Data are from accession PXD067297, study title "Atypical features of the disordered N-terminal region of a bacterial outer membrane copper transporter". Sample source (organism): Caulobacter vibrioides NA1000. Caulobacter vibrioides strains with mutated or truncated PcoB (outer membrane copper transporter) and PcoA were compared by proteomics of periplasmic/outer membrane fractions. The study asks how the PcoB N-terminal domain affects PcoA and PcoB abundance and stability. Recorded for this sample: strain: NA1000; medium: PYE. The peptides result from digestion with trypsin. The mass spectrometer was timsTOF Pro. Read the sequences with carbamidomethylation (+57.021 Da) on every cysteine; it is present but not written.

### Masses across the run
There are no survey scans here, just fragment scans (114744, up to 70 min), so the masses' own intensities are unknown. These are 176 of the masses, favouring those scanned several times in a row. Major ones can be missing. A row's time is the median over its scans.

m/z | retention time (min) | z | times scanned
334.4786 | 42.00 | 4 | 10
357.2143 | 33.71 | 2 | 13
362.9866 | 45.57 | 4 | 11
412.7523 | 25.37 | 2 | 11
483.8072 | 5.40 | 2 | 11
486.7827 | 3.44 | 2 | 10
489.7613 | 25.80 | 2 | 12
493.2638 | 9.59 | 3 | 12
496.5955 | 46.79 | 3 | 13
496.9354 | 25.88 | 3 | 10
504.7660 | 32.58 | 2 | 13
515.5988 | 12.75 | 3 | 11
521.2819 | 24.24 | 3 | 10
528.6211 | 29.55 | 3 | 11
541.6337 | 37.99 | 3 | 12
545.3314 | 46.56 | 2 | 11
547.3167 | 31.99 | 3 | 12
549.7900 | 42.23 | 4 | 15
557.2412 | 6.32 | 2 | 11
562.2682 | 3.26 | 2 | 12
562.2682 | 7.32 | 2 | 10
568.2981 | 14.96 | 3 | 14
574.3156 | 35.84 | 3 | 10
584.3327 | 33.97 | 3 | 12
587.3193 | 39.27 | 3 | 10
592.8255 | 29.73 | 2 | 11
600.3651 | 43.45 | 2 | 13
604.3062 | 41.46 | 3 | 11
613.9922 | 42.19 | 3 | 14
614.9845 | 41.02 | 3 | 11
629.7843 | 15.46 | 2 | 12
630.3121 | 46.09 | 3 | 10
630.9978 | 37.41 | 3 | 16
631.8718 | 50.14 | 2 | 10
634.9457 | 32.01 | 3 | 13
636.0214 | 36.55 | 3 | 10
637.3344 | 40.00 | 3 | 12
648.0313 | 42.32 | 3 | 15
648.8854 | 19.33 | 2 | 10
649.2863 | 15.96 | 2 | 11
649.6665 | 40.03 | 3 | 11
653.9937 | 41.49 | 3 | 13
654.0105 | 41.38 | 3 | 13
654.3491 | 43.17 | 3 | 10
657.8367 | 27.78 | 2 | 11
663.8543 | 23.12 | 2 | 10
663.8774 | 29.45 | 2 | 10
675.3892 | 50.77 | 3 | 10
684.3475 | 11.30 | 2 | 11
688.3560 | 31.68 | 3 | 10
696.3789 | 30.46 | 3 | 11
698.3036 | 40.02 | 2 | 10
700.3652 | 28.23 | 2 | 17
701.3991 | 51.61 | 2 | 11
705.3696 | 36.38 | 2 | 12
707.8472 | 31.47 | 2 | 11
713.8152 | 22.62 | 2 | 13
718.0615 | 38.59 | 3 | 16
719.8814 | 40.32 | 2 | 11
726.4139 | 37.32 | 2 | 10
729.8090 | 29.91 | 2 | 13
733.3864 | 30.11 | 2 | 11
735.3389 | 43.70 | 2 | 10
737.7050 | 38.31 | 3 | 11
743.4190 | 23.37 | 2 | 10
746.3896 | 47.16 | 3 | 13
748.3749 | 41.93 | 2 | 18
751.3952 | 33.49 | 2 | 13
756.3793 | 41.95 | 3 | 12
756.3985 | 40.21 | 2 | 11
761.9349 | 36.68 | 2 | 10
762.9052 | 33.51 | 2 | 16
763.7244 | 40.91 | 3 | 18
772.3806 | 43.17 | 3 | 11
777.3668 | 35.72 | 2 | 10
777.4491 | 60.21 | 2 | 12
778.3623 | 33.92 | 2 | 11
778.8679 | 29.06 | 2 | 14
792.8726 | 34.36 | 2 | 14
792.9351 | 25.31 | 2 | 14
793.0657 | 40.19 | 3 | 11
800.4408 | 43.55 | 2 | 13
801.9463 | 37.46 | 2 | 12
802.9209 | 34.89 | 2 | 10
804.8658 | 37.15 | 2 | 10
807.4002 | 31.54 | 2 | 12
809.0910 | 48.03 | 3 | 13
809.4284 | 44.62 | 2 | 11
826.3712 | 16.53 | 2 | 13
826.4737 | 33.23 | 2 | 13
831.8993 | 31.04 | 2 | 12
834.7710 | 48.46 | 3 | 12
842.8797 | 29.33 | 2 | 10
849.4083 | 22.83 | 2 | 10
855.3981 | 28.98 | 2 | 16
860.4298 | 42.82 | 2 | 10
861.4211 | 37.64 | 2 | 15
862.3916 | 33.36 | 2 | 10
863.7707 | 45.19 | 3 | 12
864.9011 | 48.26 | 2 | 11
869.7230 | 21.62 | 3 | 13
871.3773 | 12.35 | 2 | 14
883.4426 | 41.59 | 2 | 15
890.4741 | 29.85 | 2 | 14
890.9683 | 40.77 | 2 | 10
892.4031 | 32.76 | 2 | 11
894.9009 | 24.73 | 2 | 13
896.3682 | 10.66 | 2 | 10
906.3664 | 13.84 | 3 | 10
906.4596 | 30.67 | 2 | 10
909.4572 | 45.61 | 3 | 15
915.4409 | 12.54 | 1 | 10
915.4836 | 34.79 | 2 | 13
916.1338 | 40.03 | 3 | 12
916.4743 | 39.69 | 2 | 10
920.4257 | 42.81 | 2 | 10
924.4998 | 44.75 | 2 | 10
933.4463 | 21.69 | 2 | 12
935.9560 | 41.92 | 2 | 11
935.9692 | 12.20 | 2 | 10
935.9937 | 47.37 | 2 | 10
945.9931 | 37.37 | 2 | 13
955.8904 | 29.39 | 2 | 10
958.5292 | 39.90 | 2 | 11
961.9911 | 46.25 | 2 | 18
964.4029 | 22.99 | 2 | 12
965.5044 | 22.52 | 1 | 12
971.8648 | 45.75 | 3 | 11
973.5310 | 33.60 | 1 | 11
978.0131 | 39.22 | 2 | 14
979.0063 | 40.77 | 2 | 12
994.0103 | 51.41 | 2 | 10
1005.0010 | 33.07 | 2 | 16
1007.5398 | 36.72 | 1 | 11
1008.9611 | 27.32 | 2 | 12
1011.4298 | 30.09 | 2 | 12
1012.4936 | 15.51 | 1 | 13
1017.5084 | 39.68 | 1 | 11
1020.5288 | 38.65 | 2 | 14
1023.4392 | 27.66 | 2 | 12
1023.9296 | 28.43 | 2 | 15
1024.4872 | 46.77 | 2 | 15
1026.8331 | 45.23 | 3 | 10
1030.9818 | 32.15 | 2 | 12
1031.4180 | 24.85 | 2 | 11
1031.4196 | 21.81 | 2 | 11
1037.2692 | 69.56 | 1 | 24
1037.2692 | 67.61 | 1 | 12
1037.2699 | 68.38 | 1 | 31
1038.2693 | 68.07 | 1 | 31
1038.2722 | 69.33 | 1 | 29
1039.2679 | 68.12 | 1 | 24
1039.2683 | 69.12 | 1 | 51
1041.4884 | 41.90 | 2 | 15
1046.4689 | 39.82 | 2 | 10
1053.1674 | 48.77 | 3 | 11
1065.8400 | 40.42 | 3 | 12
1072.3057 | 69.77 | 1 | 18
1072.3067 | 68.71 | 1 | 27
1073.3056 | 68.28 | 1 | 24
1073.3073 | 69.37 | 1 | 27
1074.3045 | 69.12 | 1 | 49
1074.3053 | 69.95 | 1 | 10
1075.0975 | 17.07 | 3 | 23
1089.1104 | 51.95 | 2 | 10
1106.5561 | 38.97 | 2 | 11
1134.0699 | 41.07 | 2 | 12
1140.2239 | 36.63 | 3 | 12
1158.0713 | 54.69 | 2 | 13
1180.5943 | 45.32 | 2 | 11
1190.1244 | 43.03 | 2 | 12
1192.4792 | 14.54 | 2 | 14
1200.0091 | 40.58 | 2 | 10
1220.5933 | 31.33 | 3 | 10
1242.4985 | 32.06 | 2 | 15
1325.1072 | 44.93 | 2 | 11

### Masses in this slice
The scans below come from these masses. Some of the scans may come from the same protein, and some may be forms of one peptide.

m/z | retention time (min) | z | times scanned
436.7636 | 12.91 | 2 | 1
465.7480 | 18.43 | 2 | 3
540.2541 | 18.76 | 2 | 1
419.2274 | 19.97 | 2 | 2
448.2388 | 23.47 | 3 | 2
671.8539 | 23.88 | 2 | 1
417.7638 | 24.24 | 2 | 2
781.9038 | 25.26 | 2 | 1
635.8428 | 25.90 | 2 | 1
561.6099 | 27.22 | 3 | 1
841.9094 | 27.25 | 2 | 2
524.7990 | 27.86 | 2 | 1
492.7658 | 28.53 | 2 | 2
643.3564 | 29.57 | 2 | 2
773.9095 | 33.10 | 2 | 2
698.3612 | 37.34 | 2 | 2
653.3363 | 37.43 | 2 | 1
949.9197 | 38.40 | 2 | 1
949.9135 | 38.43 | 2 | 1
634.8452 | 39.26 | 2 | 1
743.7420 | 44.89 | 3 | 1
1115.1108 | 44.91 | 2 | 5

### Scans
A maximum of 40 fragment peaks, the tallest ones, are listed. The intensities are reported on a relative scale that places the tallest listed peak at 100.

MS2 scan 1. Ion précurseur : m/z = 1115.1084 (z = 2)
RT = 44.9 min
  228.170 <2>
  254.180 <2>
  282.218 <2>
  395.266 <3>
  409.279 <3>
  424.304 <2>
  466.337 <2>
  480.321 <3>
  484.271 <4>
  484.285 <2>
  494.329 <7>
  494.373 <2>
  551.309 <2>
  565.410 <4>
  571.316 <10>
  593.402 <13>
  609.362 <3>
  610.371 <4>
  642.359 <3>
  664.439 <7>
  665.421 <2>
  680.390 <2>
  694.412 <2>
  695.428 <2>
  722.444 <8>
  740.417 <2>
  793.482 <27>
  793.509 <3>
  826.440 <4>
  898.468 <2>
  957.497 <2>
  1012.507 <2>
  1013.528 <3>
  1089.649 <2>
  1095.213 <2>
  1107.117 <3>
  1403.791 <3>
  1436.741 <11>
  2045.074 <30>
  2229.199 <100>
Marked peaks:
- p, 2229.20
- y20, 2045.07
- b8, 793.48
- b6, 593.40
- y14, 1436.74
- y5, 571.32
- b7, 664.44
- b5, 494.33
- y8, 826.44
- a6, 565.41
- y6, 642.36
- int PIVVA, 480.32
- b4, 395.27
- int PIVVAE, 609.36
- b14, 1403.79
- int PIVV, 409.28
- a5, 466.34
- y10, 1012.51
Proposed peptide: LAPIVVAEPVVEDASPAPVAER
Estimated confidence: 90%
From: histidine kinase (cckA, A0A0H3C8Q4)

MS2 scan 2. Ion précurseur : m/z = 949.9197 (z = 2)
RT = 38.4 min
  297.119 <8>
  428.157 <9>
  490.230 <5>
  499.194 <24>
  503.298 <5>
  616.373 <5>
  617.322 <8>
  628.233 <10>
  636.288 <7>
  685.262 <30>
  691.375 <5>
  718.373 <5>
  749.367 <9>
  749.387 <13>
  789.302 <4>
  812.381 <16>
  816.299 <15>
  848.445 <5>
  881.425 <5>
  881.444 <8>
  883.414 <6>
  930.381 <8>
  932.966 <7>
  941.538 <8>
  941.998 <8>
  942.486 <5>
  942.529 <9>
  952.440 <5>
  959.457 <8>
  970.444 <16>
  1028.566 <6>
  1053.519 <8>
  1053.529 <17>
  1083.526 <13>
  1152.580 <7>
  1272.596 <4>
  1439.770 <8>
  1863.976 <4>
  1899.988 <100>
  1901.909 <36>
Marked peaks:
- b7, 685.26
- b5, 499.19
- y8, 812.38
- y10, 970.44
- b8, 816.30
- y11, 1083.53
- b6, 628.23
- b4, 428.16
- b3, 297.12
- y13²⁺, 636.29
- y9, 883.41
- y10-H2O, 952.44
Proposed peptide: (pyro)-QGQMAEGMLSAGGTDYTAK
Estimated confidence: 99%
From: histidine kinase (cckA, A0A0H3C8Q4)
Further peaks fit a co-eluting peptide: VSFGAGPQQSPDIIQVTR [z=2] - y5 616.37, y8 941.54, b10 959.46, y9 1028.57

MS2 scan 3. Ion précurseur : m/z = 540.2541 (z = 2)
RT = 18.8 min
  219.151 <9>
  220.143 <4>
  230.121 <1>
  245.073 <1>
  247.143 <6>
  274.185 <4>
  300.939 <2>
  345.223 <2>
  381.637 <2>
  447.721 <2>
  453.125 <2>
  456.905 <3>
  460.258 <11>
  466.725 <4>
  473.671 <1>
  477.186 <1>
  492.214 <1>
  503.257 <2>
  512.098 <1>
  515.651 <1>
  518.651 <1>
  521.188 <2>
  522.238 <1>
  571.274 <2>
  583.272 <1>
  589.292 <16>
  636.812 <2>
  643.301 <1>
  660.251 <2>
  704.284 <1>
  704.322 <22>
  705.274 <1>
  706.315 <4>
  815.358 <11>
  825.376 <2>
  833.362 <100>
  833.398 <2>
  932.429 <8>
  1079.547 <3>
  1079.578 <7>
Marked peaks:
- y7, 833.36
- y6, 704.32
- y5, 589.29
- y7-H2O, 815.36
- a2, 219.15
- y8, 932.43
- b2, 247.14
- y2, 274.19
- y3, 345.22
Proposed peptide: FVEDEDAVR
Estimated confidence: 99%
From: histidine kinase (cckA, A0A0H3C8Q4)

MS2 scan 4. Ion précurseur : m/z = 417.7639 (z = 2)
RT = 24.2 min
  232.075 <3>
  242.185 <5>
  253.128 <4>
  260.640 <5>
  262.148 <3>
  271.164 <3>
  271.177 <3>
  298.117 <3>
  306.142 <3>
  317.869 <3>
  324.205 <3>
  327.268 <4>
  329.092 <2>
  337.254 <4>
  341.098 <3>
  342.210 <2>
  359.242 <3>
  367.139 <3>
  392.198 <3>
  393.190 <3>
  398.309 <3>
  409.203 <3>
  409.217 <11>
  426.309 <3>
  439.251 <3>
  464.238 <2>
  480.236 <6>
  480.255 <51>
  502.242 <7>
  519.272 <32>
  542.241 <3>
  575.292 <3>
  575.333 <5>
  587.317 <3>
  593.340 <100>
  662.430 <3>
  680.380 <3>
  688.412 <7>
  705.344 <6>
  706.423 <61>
Marked peaks:
- y5, 593.34
- y6, 706.42
- y4, 480.26
- y3, 409.22
- y6-H2O, 688.41
- b2, 242.19
- y5-H2O, 575.33
- b3-H2O, 337.25
- int AFS, 306.14
- y2, 262.15
- a4, 398.31
- b4, 426.31
- y3-NH3, 392.20
Proposed peptide: KLLAFSR
Estimated confidence: 99%
From: histidine kinase (cckA, A0A0H3C8Q4)

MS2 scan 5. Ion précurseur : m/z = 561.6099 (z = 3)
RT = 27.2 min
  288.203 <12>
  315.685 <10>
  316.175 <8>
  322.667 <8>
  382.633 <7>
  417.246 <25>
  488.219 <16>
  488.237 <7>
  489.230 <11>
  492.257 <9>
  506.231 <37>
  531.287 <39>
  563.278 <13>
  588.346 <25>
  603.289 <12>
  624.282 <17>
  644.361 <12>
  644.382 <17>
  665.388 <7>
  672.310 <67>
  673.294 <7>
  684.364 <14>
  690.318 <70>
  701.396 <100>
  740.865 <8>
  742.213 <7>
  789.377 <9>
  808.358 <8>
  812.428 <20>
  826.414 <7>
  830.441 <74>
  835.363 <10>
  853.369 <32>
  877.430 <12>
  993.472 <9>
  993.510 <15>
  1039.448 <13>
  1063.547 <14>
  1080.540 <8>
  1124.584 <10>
Marked peaks:
- y6, 701.40
- y7, 830.44
- b7, 690.32
- b7-H2O, 672.31
- y4, 531.29
- b5, 506.23
- b8, 853.37
- y3, 417.25
- y7-H2O, 812.43
- y5, 644.38
- b5-H2O, 488.22
- y8, 993.51
- y6-NH3, 684.36
- b10, 1039.45
- y2, 288.20
- b6, 603.29
- b8-H2O, 835.36
- y9, 1080.54
- b3-H2O, 316.18
Proposed peptide: HPVGDPSYEGLNEIR
Estimated confidence: 99%
From: histidine kinase (cckA, A0A0H3C8Q4)

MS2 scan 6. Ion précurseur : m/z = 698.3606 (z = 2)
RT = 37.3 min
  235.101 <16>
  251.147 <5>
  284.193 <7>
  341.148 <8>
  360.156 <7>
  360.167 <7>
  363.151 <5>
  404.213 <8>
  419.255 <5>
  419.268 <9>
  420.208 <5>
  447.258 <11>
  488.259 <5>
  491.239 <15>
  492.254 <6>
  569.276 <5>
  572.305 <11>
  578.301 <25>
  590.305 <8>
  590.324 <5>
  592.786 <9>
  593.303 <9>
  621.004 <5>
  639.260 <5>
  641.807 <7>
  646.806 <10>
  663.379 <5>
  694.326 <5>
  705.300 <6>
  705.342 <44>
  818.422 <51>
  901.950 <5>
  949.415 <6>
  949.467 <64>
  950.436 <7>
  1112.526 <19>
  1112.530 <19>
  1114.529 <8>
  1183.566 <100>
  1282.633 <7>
Marked peaks:
- y10, 1183.57
- y8, 949.47
- y7, 818.42
- y6, 705.34
- b5, 578.30
- y9, 1112.53
- y4, 491.24
- y5-H2O, 572.31
- b4, 447.26
- y3, 404.21
- y5, 590.31
- b3, 284.19
- y11, 1282.63
- int MID, 360.16
Proposed peptide: LVAYMIDVSEQK
Estimated confidence: 99%
From: histidine kinase (cckA, A0A0H3C8Q4)

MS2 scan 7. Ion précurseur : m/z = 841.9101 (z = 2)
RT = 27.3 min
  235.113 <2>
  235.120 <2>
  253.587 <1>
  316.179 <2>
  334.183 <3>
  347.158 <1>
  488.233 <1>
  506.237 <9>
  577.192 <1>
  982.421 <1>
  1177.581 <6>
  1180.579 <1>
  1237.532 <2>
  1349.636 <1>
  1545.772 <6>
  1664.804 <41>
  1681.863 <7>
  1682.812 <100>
Marked peaks:
- p, 1682.81
- b5, 506.24
- y10, 1177.58
- y14, 1545.77
- b3, 334.18
- b2, 235.12
- b3-H2O, 316.18
- b5-H2O, 488.23
- b9, 982.42
- y12, 1349.64
Proposed peptide: HPVGDPSYEGLNEIR
Estimated confidence: 90%
From: histidine kinase (cckA, A0A0H3C8Q4)

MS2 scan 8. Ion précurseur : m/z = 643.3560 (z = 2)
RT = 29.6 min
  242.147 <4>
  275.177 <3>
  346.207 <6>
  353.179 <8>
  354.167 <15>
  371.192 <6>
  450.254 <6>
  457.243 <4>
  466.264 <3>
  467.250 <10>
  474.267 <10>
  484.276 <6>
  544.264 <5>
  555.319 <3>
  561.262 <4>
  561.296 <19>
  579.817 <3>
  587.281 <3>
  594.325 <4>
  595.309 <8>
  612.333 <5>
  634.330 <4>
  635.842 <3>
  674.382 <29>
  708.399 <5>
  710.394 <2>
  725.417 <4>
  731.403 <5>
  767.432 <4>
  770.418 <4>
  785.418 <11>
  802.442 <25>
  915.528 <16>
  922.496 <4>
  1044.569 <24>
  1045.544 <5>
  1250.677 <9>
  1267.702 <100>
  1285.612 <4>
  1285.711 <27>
Marked peaks:
- y6, 674.38
- p, 1285.71
- y7, 802.44
- y9, 1044.57
- y5, 561.30
- y8, 915.53
- b3-NH3, 354.17
- y7-NH3, 785.42
- y4, 474.27
- b4-NH3, 467.25
- b3-H2O, 353.18
- b5-NH3, 595.31
- y3, 346.21
- b3, 371.19
- b4, 484.28
- b5, 612.33
- b6-NH3, 708.40
- y5-NH3, 544.26
- b8-H2O, 922.50
- b6, 725.42
- b5-H2O, 594.33
- y4-NH3, 457.24
- b2, 242.15
- b4-H2O, 466.26
Proposed peptide: QIELQLSQAQK
Estimated confidence: 99%
From: histidine kinase (cckA, A0A0H3C8Q4)

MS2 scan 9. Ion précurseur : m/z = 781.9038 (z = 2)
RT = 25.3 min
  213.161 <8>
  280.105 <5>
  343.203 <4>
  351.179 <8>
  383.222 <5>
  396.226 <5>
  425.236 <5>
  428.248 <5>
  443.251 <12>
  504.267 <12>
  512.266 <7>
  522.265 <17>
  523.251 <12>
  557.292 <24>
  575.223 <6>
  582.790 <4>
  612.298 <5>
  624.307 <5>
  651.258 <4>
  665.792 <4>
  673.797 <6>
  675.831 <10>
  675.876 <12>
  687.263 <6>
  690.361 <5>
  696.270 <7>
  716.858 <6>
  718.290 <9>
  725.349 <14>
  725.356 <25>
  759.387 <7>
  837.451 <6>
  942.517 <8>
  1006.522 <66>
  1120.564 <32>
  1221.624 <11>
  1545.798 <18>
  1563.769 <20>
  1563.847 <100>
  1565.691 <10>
Marked peaks:
- y10, 1006.52
- y11, 1120.56
- b5, 557.29
- y7, 725.35
- y5, 523.25
- b4, 443.25
- y12, 1221.62
- y13²⁺, 675.83
- b2, 213.16
- y6, 624.31
- b4-H2O, 425.24
- int NPAL, 396.23
Proposed peptide: VLETNPALTTM(ox)TGAK
Estimated confidence: 99%
From: histidine kinase (cckA, A0A0H3C8Q4)

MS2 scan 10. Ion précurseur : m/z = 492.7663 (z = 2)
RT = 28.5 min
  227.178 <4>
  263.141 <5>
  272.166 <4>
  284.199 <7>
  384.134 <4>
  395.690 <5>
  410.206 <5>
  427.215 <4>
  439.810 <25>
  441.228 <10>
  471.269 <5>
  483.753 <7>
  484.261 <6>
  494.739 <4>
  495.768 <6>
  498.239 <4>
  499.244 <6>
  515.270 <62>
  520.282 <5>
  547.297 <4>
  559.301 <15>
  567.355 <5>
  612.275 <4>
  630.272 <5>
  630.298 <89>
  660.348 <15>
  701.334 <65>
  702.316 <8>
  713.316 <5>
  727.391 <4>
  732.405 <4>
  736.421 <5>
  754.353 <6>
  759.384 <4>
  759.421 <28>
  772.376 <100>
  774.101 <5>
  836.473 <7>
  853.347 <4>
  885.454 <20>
Marked peaks:
- y7, 772.38
- y5, 630.30
- y6, 701.33
- y4, 515.27
- y8, 885.45
- y3-NH3, 441.23
- b3, 284.20
- p-H2O²⁺, 483.75
- y4-NH3, 498.24
Proposed peptide: VLAAN(deam)GPWR
Estimated confidence: 99%
From: histidine kinase (cckA, A0A0H3C8Q4)

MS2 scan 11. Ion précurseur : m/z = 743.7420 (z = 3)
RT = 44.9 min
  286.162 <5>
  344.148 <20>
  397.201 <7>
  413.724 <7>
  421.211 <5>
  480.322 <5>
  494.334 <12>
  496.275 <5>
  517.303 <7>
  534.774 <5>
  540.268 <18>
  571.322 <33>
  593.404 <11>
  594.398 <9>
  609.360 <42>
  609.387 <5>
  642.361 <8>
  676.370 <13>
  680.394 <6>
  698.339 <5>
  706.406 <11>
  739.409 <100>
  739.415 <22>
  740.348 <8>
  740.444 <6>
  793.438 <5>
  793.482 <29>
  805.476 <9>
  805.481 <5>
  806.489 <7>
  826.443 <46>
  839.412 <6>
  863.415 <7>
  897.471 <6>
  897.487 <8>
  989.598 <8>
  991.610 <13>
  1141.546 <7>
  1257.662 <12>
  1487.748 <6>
Same neutral mass as scan 1, in a different charge state and at about the same time. Recurring here: that scan's b5, b6, b8, y5, y6 and y8.
Marked peaks:
- y7, 739.41
- y8, 826.44
- int PIVVAE, 609.36
- y5, 571.32
- b8, 793.48
- int VED, 344.15
- int PVVED, 540.27
- b5, 494.33
- b6, 593.40
- y6, 642.36
- b10, 989.60
- y8²⁺, 413.72
- y11, 1141.55
- y9, 897.47
- y5²⁺, 286.16
Proposed peptide: LAPIVVAEPVVEDASPAPVAER
Estimated confidence: 90%
From: histidine kinase (cckA, A0A0H3C8Q4)

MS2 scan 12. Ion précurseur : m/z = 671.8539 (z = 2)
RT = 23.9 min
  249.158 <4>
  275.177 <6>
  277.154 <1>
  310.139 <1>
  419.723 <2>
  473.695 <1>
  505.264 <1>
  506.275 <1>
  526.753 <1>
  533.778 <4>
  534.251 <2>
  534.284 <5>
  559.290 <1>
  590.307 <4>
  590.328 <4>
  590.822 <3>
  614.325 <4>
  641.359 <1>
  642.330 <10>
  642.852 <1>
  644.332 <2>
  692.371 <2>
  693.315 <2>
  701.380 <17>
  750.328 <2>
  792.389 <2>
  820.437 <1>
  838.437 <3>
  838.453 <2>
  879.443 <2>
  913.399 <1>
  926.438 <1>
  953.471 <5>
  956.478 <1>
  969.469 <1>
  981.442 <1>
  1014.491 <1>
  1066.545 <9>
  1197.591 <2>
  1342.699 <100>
Marked peaks:
- p, 1342.70
- y7, 701.38
- b5, 642.33
- y10, 1066.55
- y9, 953.47
- y10²⁺+i, 534.28
- a5, 614.33
- a2, 249.16
- y11²⁺, 590.33
- y10²⁺, 533.78
- y8, 838.44
- y8²⁺, 419.72
- b4, 505.26
- y8-H2O, 820.44
- b8, 969.47
- b2, 277.15
Proposed peptide: YILDHPETVAGK
Estimated confidence: 99%
From: Ribosomal protein L11 methyltransferase (CCNA_03536, A0A0H3CDC4)

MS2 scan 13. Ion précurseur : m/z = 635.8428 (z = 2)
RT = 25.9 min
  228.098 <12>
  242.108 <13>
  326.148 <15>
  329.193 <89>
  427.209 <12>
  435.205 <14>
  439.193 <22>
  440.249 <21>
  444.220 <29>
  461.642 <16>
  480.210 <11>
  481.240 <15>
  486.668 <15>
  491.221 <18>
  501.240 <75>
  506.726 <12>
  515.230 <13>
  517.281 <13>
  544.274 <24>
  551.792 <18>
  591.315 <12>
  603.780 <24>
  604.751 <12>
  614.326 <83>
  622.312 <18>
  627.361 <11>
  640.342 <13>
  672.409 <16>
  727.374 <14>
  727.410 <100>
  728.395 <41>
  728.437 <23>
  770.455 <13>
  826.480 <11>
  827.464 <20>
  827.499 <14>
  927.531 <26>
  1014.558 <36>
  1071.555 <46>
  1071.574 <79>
Marked peaks:
- y7, 727.41
- y3, 329.19
- y6, 614.33
- y11, 1071.57
- y5, 501.24
- y10, 1014.56
- y4, 444.22
- y9, 927.53
- b6, 544.27
- b9, 827.46
- b4-H2O, 326.15
- y12-H2O²⁺, 591.32
- y8, 826.48
Proposed peptide: AQGSTVLIGDPGR
Estimated confidence: 99%
From: Ribosomal protein L11 methyltransferase (CCNA_03536, A0A0H3CDC4)

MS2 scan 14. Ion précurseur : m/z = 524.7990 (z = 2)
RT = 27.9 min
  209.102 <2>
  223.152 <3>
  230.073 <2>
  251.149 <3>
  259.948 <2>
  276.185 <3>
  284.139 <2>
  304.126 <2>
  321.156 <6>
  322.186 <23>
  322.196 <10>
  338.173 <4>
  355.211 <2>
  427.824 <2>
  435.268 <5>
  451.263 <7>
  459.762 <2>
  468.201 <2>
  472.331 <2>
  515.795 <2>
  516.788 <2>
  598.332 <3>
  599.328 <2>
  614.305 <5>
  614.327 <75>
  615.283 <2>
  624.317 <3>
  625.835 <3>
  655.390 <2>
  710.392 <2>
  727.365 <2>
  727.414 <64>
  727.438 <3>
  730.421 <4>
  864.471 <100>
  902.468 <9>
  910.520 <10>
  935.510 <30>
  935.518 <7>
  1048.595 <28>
Marked peaks:
- y6, 864.47
- y4, 614.33
- y5, 727.41
- y7, 935.51
- p, 1048.60
- b3, 322.19
- y3, 451.26
- y2-NH3, 321.16
- b4, 435.27
- int HL-CO, 223.15
- int HL, 251.15
- b5, 598.33
- int AH, 209.10
- p-H2O²⁺, 515.80
- y5-NH3, 710.39
Proposed peptide: IAHLYLYR
Estimated confidence: 99%
From: histidine kinase (cckA, A0A0H3C8Q4)

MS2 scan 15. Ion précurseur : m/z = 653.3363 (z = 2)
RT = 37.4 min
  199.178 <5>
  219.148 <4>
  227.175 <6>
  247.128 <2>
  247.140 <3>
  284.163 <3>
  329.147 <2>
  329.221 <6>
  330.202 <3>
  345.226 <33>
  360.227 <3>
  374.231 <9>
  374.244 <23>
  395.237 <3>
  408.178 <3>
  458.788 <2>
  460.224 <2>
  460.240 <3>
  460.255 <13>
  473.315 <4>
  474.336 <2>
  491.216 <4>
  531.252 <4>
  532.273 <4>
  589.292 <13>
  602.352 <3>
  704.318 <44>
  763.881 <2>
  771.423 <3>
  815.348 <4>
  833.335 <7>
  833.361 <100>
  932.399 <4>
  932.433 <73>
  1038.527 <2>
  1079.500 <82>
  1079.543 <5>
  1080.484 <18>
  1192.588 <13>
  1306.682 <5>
Against scan 3, the neutral mass is about 226.16 Da heavier. Recurring here: scan 3's y3, y5, y6, y7 and y8. Shifted by that mass: scan 3's b2 to 473.32 (b4 here).
Marked peaks:
- y7, 833.36
- y9, 1079.50
- y8, 932.43
- y6, 704.32
- y3, 345.23
- b3, 374.24
- y4, 460.26
- y5, 589.29
- y10, 1192.59
- b2, 227.18
- a2, 199.18
- y7-H2O, 815.35
- b4, 473.32
- y9-H2O²⁺, 531.25
- int FVED, 491.22
- b5, 602.35
- int LFV, 360.23
- y7-H2O²⁺, 408.18
Proposed peptide: ILFVEDEDAVR
Estimated confidence: 99%
From: histidine kinase (cckA, A0A0H3C8Q4)

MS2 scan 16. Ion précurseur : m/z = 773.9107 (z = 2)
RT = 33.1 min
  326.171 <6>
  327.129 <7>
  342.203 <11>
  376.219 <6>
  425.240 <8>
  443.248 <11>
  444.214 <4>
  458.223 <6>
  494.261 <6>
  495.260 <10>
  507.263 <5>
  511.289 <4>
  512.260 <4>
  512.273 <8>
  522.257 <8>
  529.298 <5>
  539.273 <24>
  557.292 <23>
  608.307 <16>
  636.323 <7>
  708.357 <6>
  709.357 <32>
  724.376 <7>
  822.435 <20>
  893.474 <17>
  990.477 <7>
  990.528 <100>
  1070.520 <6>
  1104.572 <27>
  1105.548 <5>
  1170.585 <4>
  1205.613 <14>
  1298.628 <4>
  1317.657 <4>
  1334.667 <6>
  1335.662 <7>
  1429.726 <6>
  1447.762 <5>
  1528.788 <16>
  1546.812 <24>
Relative to scan 9, this peptide measures about 15.99 Da lighter. Shared peaks include that scan's b4 and b5. Moved by the same mass: that scan's y5 to 507.26, y6 to 608.31, y7 to 709.36, y10 to 990.53, y11 to 1104.57.
Marked peaks:
- y10, 990.53
- y7, 709.36
- y11, 1104.57
- p, 1546.81
- b5, 557.29
- y8, 822.44
- y9, 893.47
- y6, 608.31
- y12, 1205.61
- b3, 342.20
- b4, 443.25
- b4-H2O, 425.24
- y13+i, 1335.66
- y14²⁺, 724.38
- y13, 1334.67
- y14-H2O, 1429.73
- b7-NH3, 708.36
- int LETN, 458.22
- y4, 376.22
- a5, 529.30
- y5, 507.26
Proposed peptide: VLETNPALTTMTGAK
Estimated confidence: 99%
From: histidine kinase (cckA, A0A0H3C8Q4)

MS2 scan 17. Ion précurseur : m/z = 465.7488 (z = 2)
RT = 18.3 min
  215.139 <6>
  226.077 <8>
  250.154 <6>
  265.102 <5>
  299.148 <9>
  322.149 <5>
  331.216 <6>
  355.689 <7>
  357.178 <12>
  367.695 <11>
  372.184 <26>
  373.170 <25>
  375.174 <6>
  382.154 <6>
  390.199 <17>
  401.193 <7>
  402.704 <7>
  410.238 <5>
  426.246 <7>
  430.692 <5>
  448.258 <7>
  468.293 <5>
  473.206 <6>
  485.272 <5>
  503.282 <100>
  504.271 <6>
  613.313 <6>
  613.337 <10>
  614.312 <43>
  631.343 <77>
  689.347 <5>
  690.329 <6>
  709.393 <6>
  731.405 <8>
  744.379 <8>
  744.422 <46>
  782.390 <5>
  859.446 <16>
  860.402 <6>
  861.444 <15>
Marked peaks:
- y4, 503.28
- y5, 631.34
- y6, 744.42
- y5-NH3, 614.31
- y3-H2O, 372.18
- y3-NH3, 373.17
- y3, 390.20
- y7, 859.45
- int DLQ, 357.18
- y5-H2O, 613.34
- y4-H2O, 485.27
Proposed peptide: ADLQLQDK
Estimated confidence: 99%
From: histidine kinase (cckA, A0A0H3C8Q4)

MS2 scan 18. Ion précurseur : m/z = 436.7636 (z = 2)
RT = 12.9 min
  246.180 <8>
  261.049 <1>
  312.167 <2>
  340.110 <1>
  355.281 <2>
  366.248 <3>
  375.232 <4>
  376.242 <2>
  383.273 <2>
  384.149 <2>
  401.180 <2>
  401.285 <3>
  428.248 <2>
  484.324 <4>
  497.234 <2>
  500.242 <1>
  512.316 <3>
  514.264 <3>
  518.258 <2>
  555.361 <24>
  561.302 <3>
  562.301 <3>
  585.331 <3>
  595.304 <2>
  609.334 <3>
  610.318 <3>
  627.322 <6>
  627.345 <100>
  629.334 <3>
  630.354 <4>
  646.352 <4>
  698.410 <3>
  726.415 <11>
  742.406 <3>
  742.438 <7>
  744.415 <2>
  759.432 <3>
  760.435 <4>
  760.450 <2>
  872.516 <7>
Marked peaks:
- b5, 627.35
- b6, 726.42
- y2, 246.18
- p, 872.52
- y5, 646.35
- a4, 484.32
- b5-NH3, 610.32
- y6, 759.43
- b4, 512.32
- y5-NH3, 629.33
- b5-H2O, 609.33
- b3-NH3, 366.25
- y6-NH3, 742.41
- b3, 383.27
- p-NH3²⁺, 428.25
- a3, 355.28
- int REDV, 500.24
Proposed peptide: LLREDVK
Estimated confidence: 99%
From: histidine kinase (cckA, A0A0H3C8Q4)

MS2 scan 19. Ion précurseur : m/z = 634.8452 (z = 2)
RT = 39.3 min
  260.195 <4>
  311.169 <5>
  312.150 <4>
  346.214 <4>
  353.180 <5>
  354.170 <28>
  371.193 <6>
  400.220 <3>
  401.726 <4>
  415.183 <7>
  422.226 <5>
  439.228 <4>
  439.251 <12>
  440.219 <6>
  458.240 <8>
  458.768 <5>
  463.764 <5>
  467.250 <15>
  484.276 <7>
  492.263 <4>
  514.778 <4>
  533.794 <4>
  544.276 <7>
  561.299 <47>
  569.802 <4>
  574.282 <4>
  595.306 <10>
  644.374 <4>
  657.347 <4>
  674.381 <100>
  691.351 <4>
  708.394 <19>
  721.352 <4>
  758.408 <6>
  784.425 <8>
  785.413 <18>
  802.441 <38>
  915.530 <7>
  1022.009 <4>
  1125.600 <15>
Relative to scan 8, this peptide measures about 17.02 Da lighter. Shared peaks include scan 8's y3, y5, y6, y7 and y8. Moved by the same mass: that scan's b3 to 354.17, b4 to 467.25, b5 to 595.31, b6 to 708.39.
Marked peaks:
- y6, 674.38
- y5, 561.30
- y7, 802.44
- b3, 354.17
- b6, 708.39
- y7-NH3, 785.41
- b4, 467.25
- b5, 595.31
- y7-H2O, 784.43
- y8, 915.53
- y5-NH3, 544.28
- int IELQ, 484.28
- int ELQ, 371.19
- int ELQ-H2O, 353.18
- y6-NH3, 657.35
- y7²⁺, 401.73
- y3, 346.21
- int LSQA, 400.22
Proposed peptide: (pyro)-QIELQLSQAQK
Estimated confidence: 99%
From: histidine kinase (cckA, A0A0H3C8Q4)

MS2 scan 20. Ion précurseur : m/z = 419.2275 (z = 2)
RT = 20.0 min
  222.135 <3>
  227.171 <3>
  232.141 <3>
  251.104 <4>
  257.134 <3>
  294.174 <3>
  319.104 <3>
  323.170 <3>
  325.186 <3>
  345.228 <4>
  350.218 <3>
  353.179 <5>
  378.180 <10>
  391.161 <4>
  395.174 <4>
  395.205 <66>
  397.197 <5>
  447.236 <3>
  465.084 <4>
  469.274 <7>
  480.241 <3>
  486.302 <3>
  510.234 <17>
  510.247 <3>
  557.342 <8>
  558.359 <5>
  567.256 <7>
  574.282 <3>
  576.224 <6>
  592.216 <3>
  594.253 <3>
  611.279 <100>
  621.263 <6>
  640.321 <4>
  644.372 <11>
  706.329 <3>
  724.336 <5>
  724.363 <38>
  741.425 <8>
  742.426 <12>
Marked peaks:
- y5, 611.28
- y3, 395.21
- y6, 724.36
- y4, 510.23
- y3-NH3, 378.18
- y5-NH3, 594.25
- y2, 232.14
Proposed peptide: LITDYGR
Estimated confidence: 99%
From: histidine kinase (cckA, A0A0H3C8Q4)

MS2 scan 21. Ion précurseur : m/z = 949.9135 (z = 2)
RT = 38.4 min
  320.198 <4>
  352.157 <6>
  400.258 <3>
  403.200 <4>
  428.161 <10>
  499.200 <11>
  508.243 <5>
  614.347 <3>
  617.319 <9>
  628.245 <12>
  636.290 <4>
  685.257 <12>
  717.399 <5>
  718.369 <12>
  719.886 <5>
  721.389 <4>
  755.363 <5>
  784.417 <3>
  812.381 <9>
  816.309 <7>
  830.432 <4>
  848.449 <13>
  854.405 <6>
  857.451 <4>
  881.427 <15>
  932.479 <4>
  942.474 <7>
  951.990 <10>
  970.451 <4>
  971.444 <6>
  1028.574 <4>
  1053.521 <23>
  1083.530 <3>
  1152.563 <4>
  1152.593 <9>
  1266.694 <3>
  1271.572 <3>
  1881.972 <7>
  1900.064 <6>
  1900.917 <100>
The same precursor as scan 2 and at about the same time. Shared peaks include that scan's b5, b6, b7, b8, y8, y10, y11 and y13²⁺.
Marked peaks:
- b7, 685.26
- b6, 628.25
- b5, 499.20
- b4, 428.16
- y8, 812.38
- b8, 816.31
- y7, 755.36
- y13²⁺, 636.29
- y10, 970.45
- int MLSA, 403.20
- y13, 1271.57
- y11, 1083.53
Proposed peptide: (pyro)-QGQMAEGMLSAGGTDYTAK
Estimated confidence: 90%
From: histidine kinase (cckA, A0A0H3C8Q4)

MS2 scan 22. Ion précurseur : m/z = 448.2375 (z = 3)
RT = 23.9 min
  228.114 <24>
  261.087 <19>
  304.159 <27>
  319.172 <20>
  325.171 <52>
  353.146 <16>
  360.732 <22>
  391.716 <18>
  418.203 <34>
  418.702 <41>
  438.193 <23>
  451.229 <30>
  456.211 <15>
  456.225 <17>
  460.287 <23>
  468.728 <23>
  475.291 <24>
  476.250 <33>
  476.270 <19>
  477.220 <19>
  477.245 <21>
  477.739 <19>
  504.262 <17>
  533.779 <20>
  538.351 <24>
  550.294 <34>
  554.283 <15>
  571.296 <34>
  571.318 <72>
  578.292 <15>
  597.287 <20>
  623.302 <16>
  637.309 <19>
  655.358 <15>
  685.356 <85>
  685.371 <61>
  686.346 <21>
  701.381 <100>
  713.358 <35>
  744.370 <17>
Marked peaks:
- y7, 701.38
- y5, 475.29
- y9-NH3²⁺, 468.73
- y9²⁺, 477.25
- y10²⁺, 533.78
Proposed peptide: YILDHPETVAGK
Estimated confidence: 90%
From: Ribosomal protein L11 methyltransferase (CCNA_03536, A0A0H3CDC4)

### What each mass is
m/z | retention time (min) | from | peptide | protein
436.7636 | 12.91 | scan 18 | LLREDVK | cckA
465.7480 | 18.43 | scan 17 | ADLQLQDK | cckA
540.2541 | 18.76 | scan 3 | FVEDEDAVR | cckA
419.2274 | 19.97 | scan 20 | LITDYGR | cckA
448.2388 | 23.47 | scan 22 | YILDHPETVAGK | Ribosomal protein L11 methyltransferase (A0A0H3CDC4)
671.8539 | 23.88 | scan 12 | YILDHPETVAGK | Ribosomal protein L11 methyltransferase (A0A0H3CDC4)
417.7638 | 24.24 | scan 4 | KLLAFSR | cckA
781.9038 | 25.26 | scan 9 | VLETNPALTTM(ox)TGAK | cckA
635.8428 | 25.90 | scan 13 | AQGSTVLIGDPGR | Ribosomal protein L11 methyltransferase (A0A0H3CDC4)
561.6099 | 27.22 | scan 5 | HPVGDPSYEGLNEIR | cckA
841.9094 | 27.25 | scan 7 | HPVGDPSYEGLNEIR | cckA
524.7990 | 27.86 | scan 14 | IAHLYLYR | cckA
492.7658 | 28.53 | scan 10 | VLAAN(deam)GPWR | cckA
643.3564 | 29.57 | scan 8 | QIELQLSQAQK | cckA
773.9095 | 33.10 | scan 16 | VLETNPALTTMTGAK | cckA
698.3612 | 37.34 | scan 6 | LVAYMIDVSEQK | cckA
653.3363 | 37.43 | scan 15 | ILFVEDEDAVR | cckA
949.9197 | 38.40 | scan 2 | (pyro)-QGQMAEGMLSAGGTDYTAK | cckA
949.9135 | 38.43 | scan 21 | (pyro)-QGQMAEGMLSAGGTDYTAK | cckA
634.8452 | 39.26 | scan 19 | (pyro)-QIELQLSQAQK | cckA
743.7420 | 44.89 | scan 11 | LAPIVVAEPVVEDASPAPVAER | cckA
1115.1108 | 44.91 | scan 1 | LAPIVVAEPVVEDASPAPVAER | cckA

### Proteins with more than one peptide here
- Scans 1, 2, 3, 4, 5, 6, 7, 8, 9, 10, 11, 14, 15, 16, 17, 18, 19, 20 and 21: 14 peptides of histidine kinase (cckA, A0A0H3C8Q4). These scans cover residues 2-9, 102-110, 137-155, 168-189, 221-235, 275-282, 287-309, 342-356, 368-374, 399-412 and 573-583 of its 691 residues.
- Scans 12, 13 and 22: 2 peptides of Ribosomal protein L11 methyltransferase (CCNA_03536, A0A0H3CDC4). These scans cover residues 70-81 and 171-183 of its 219 residues.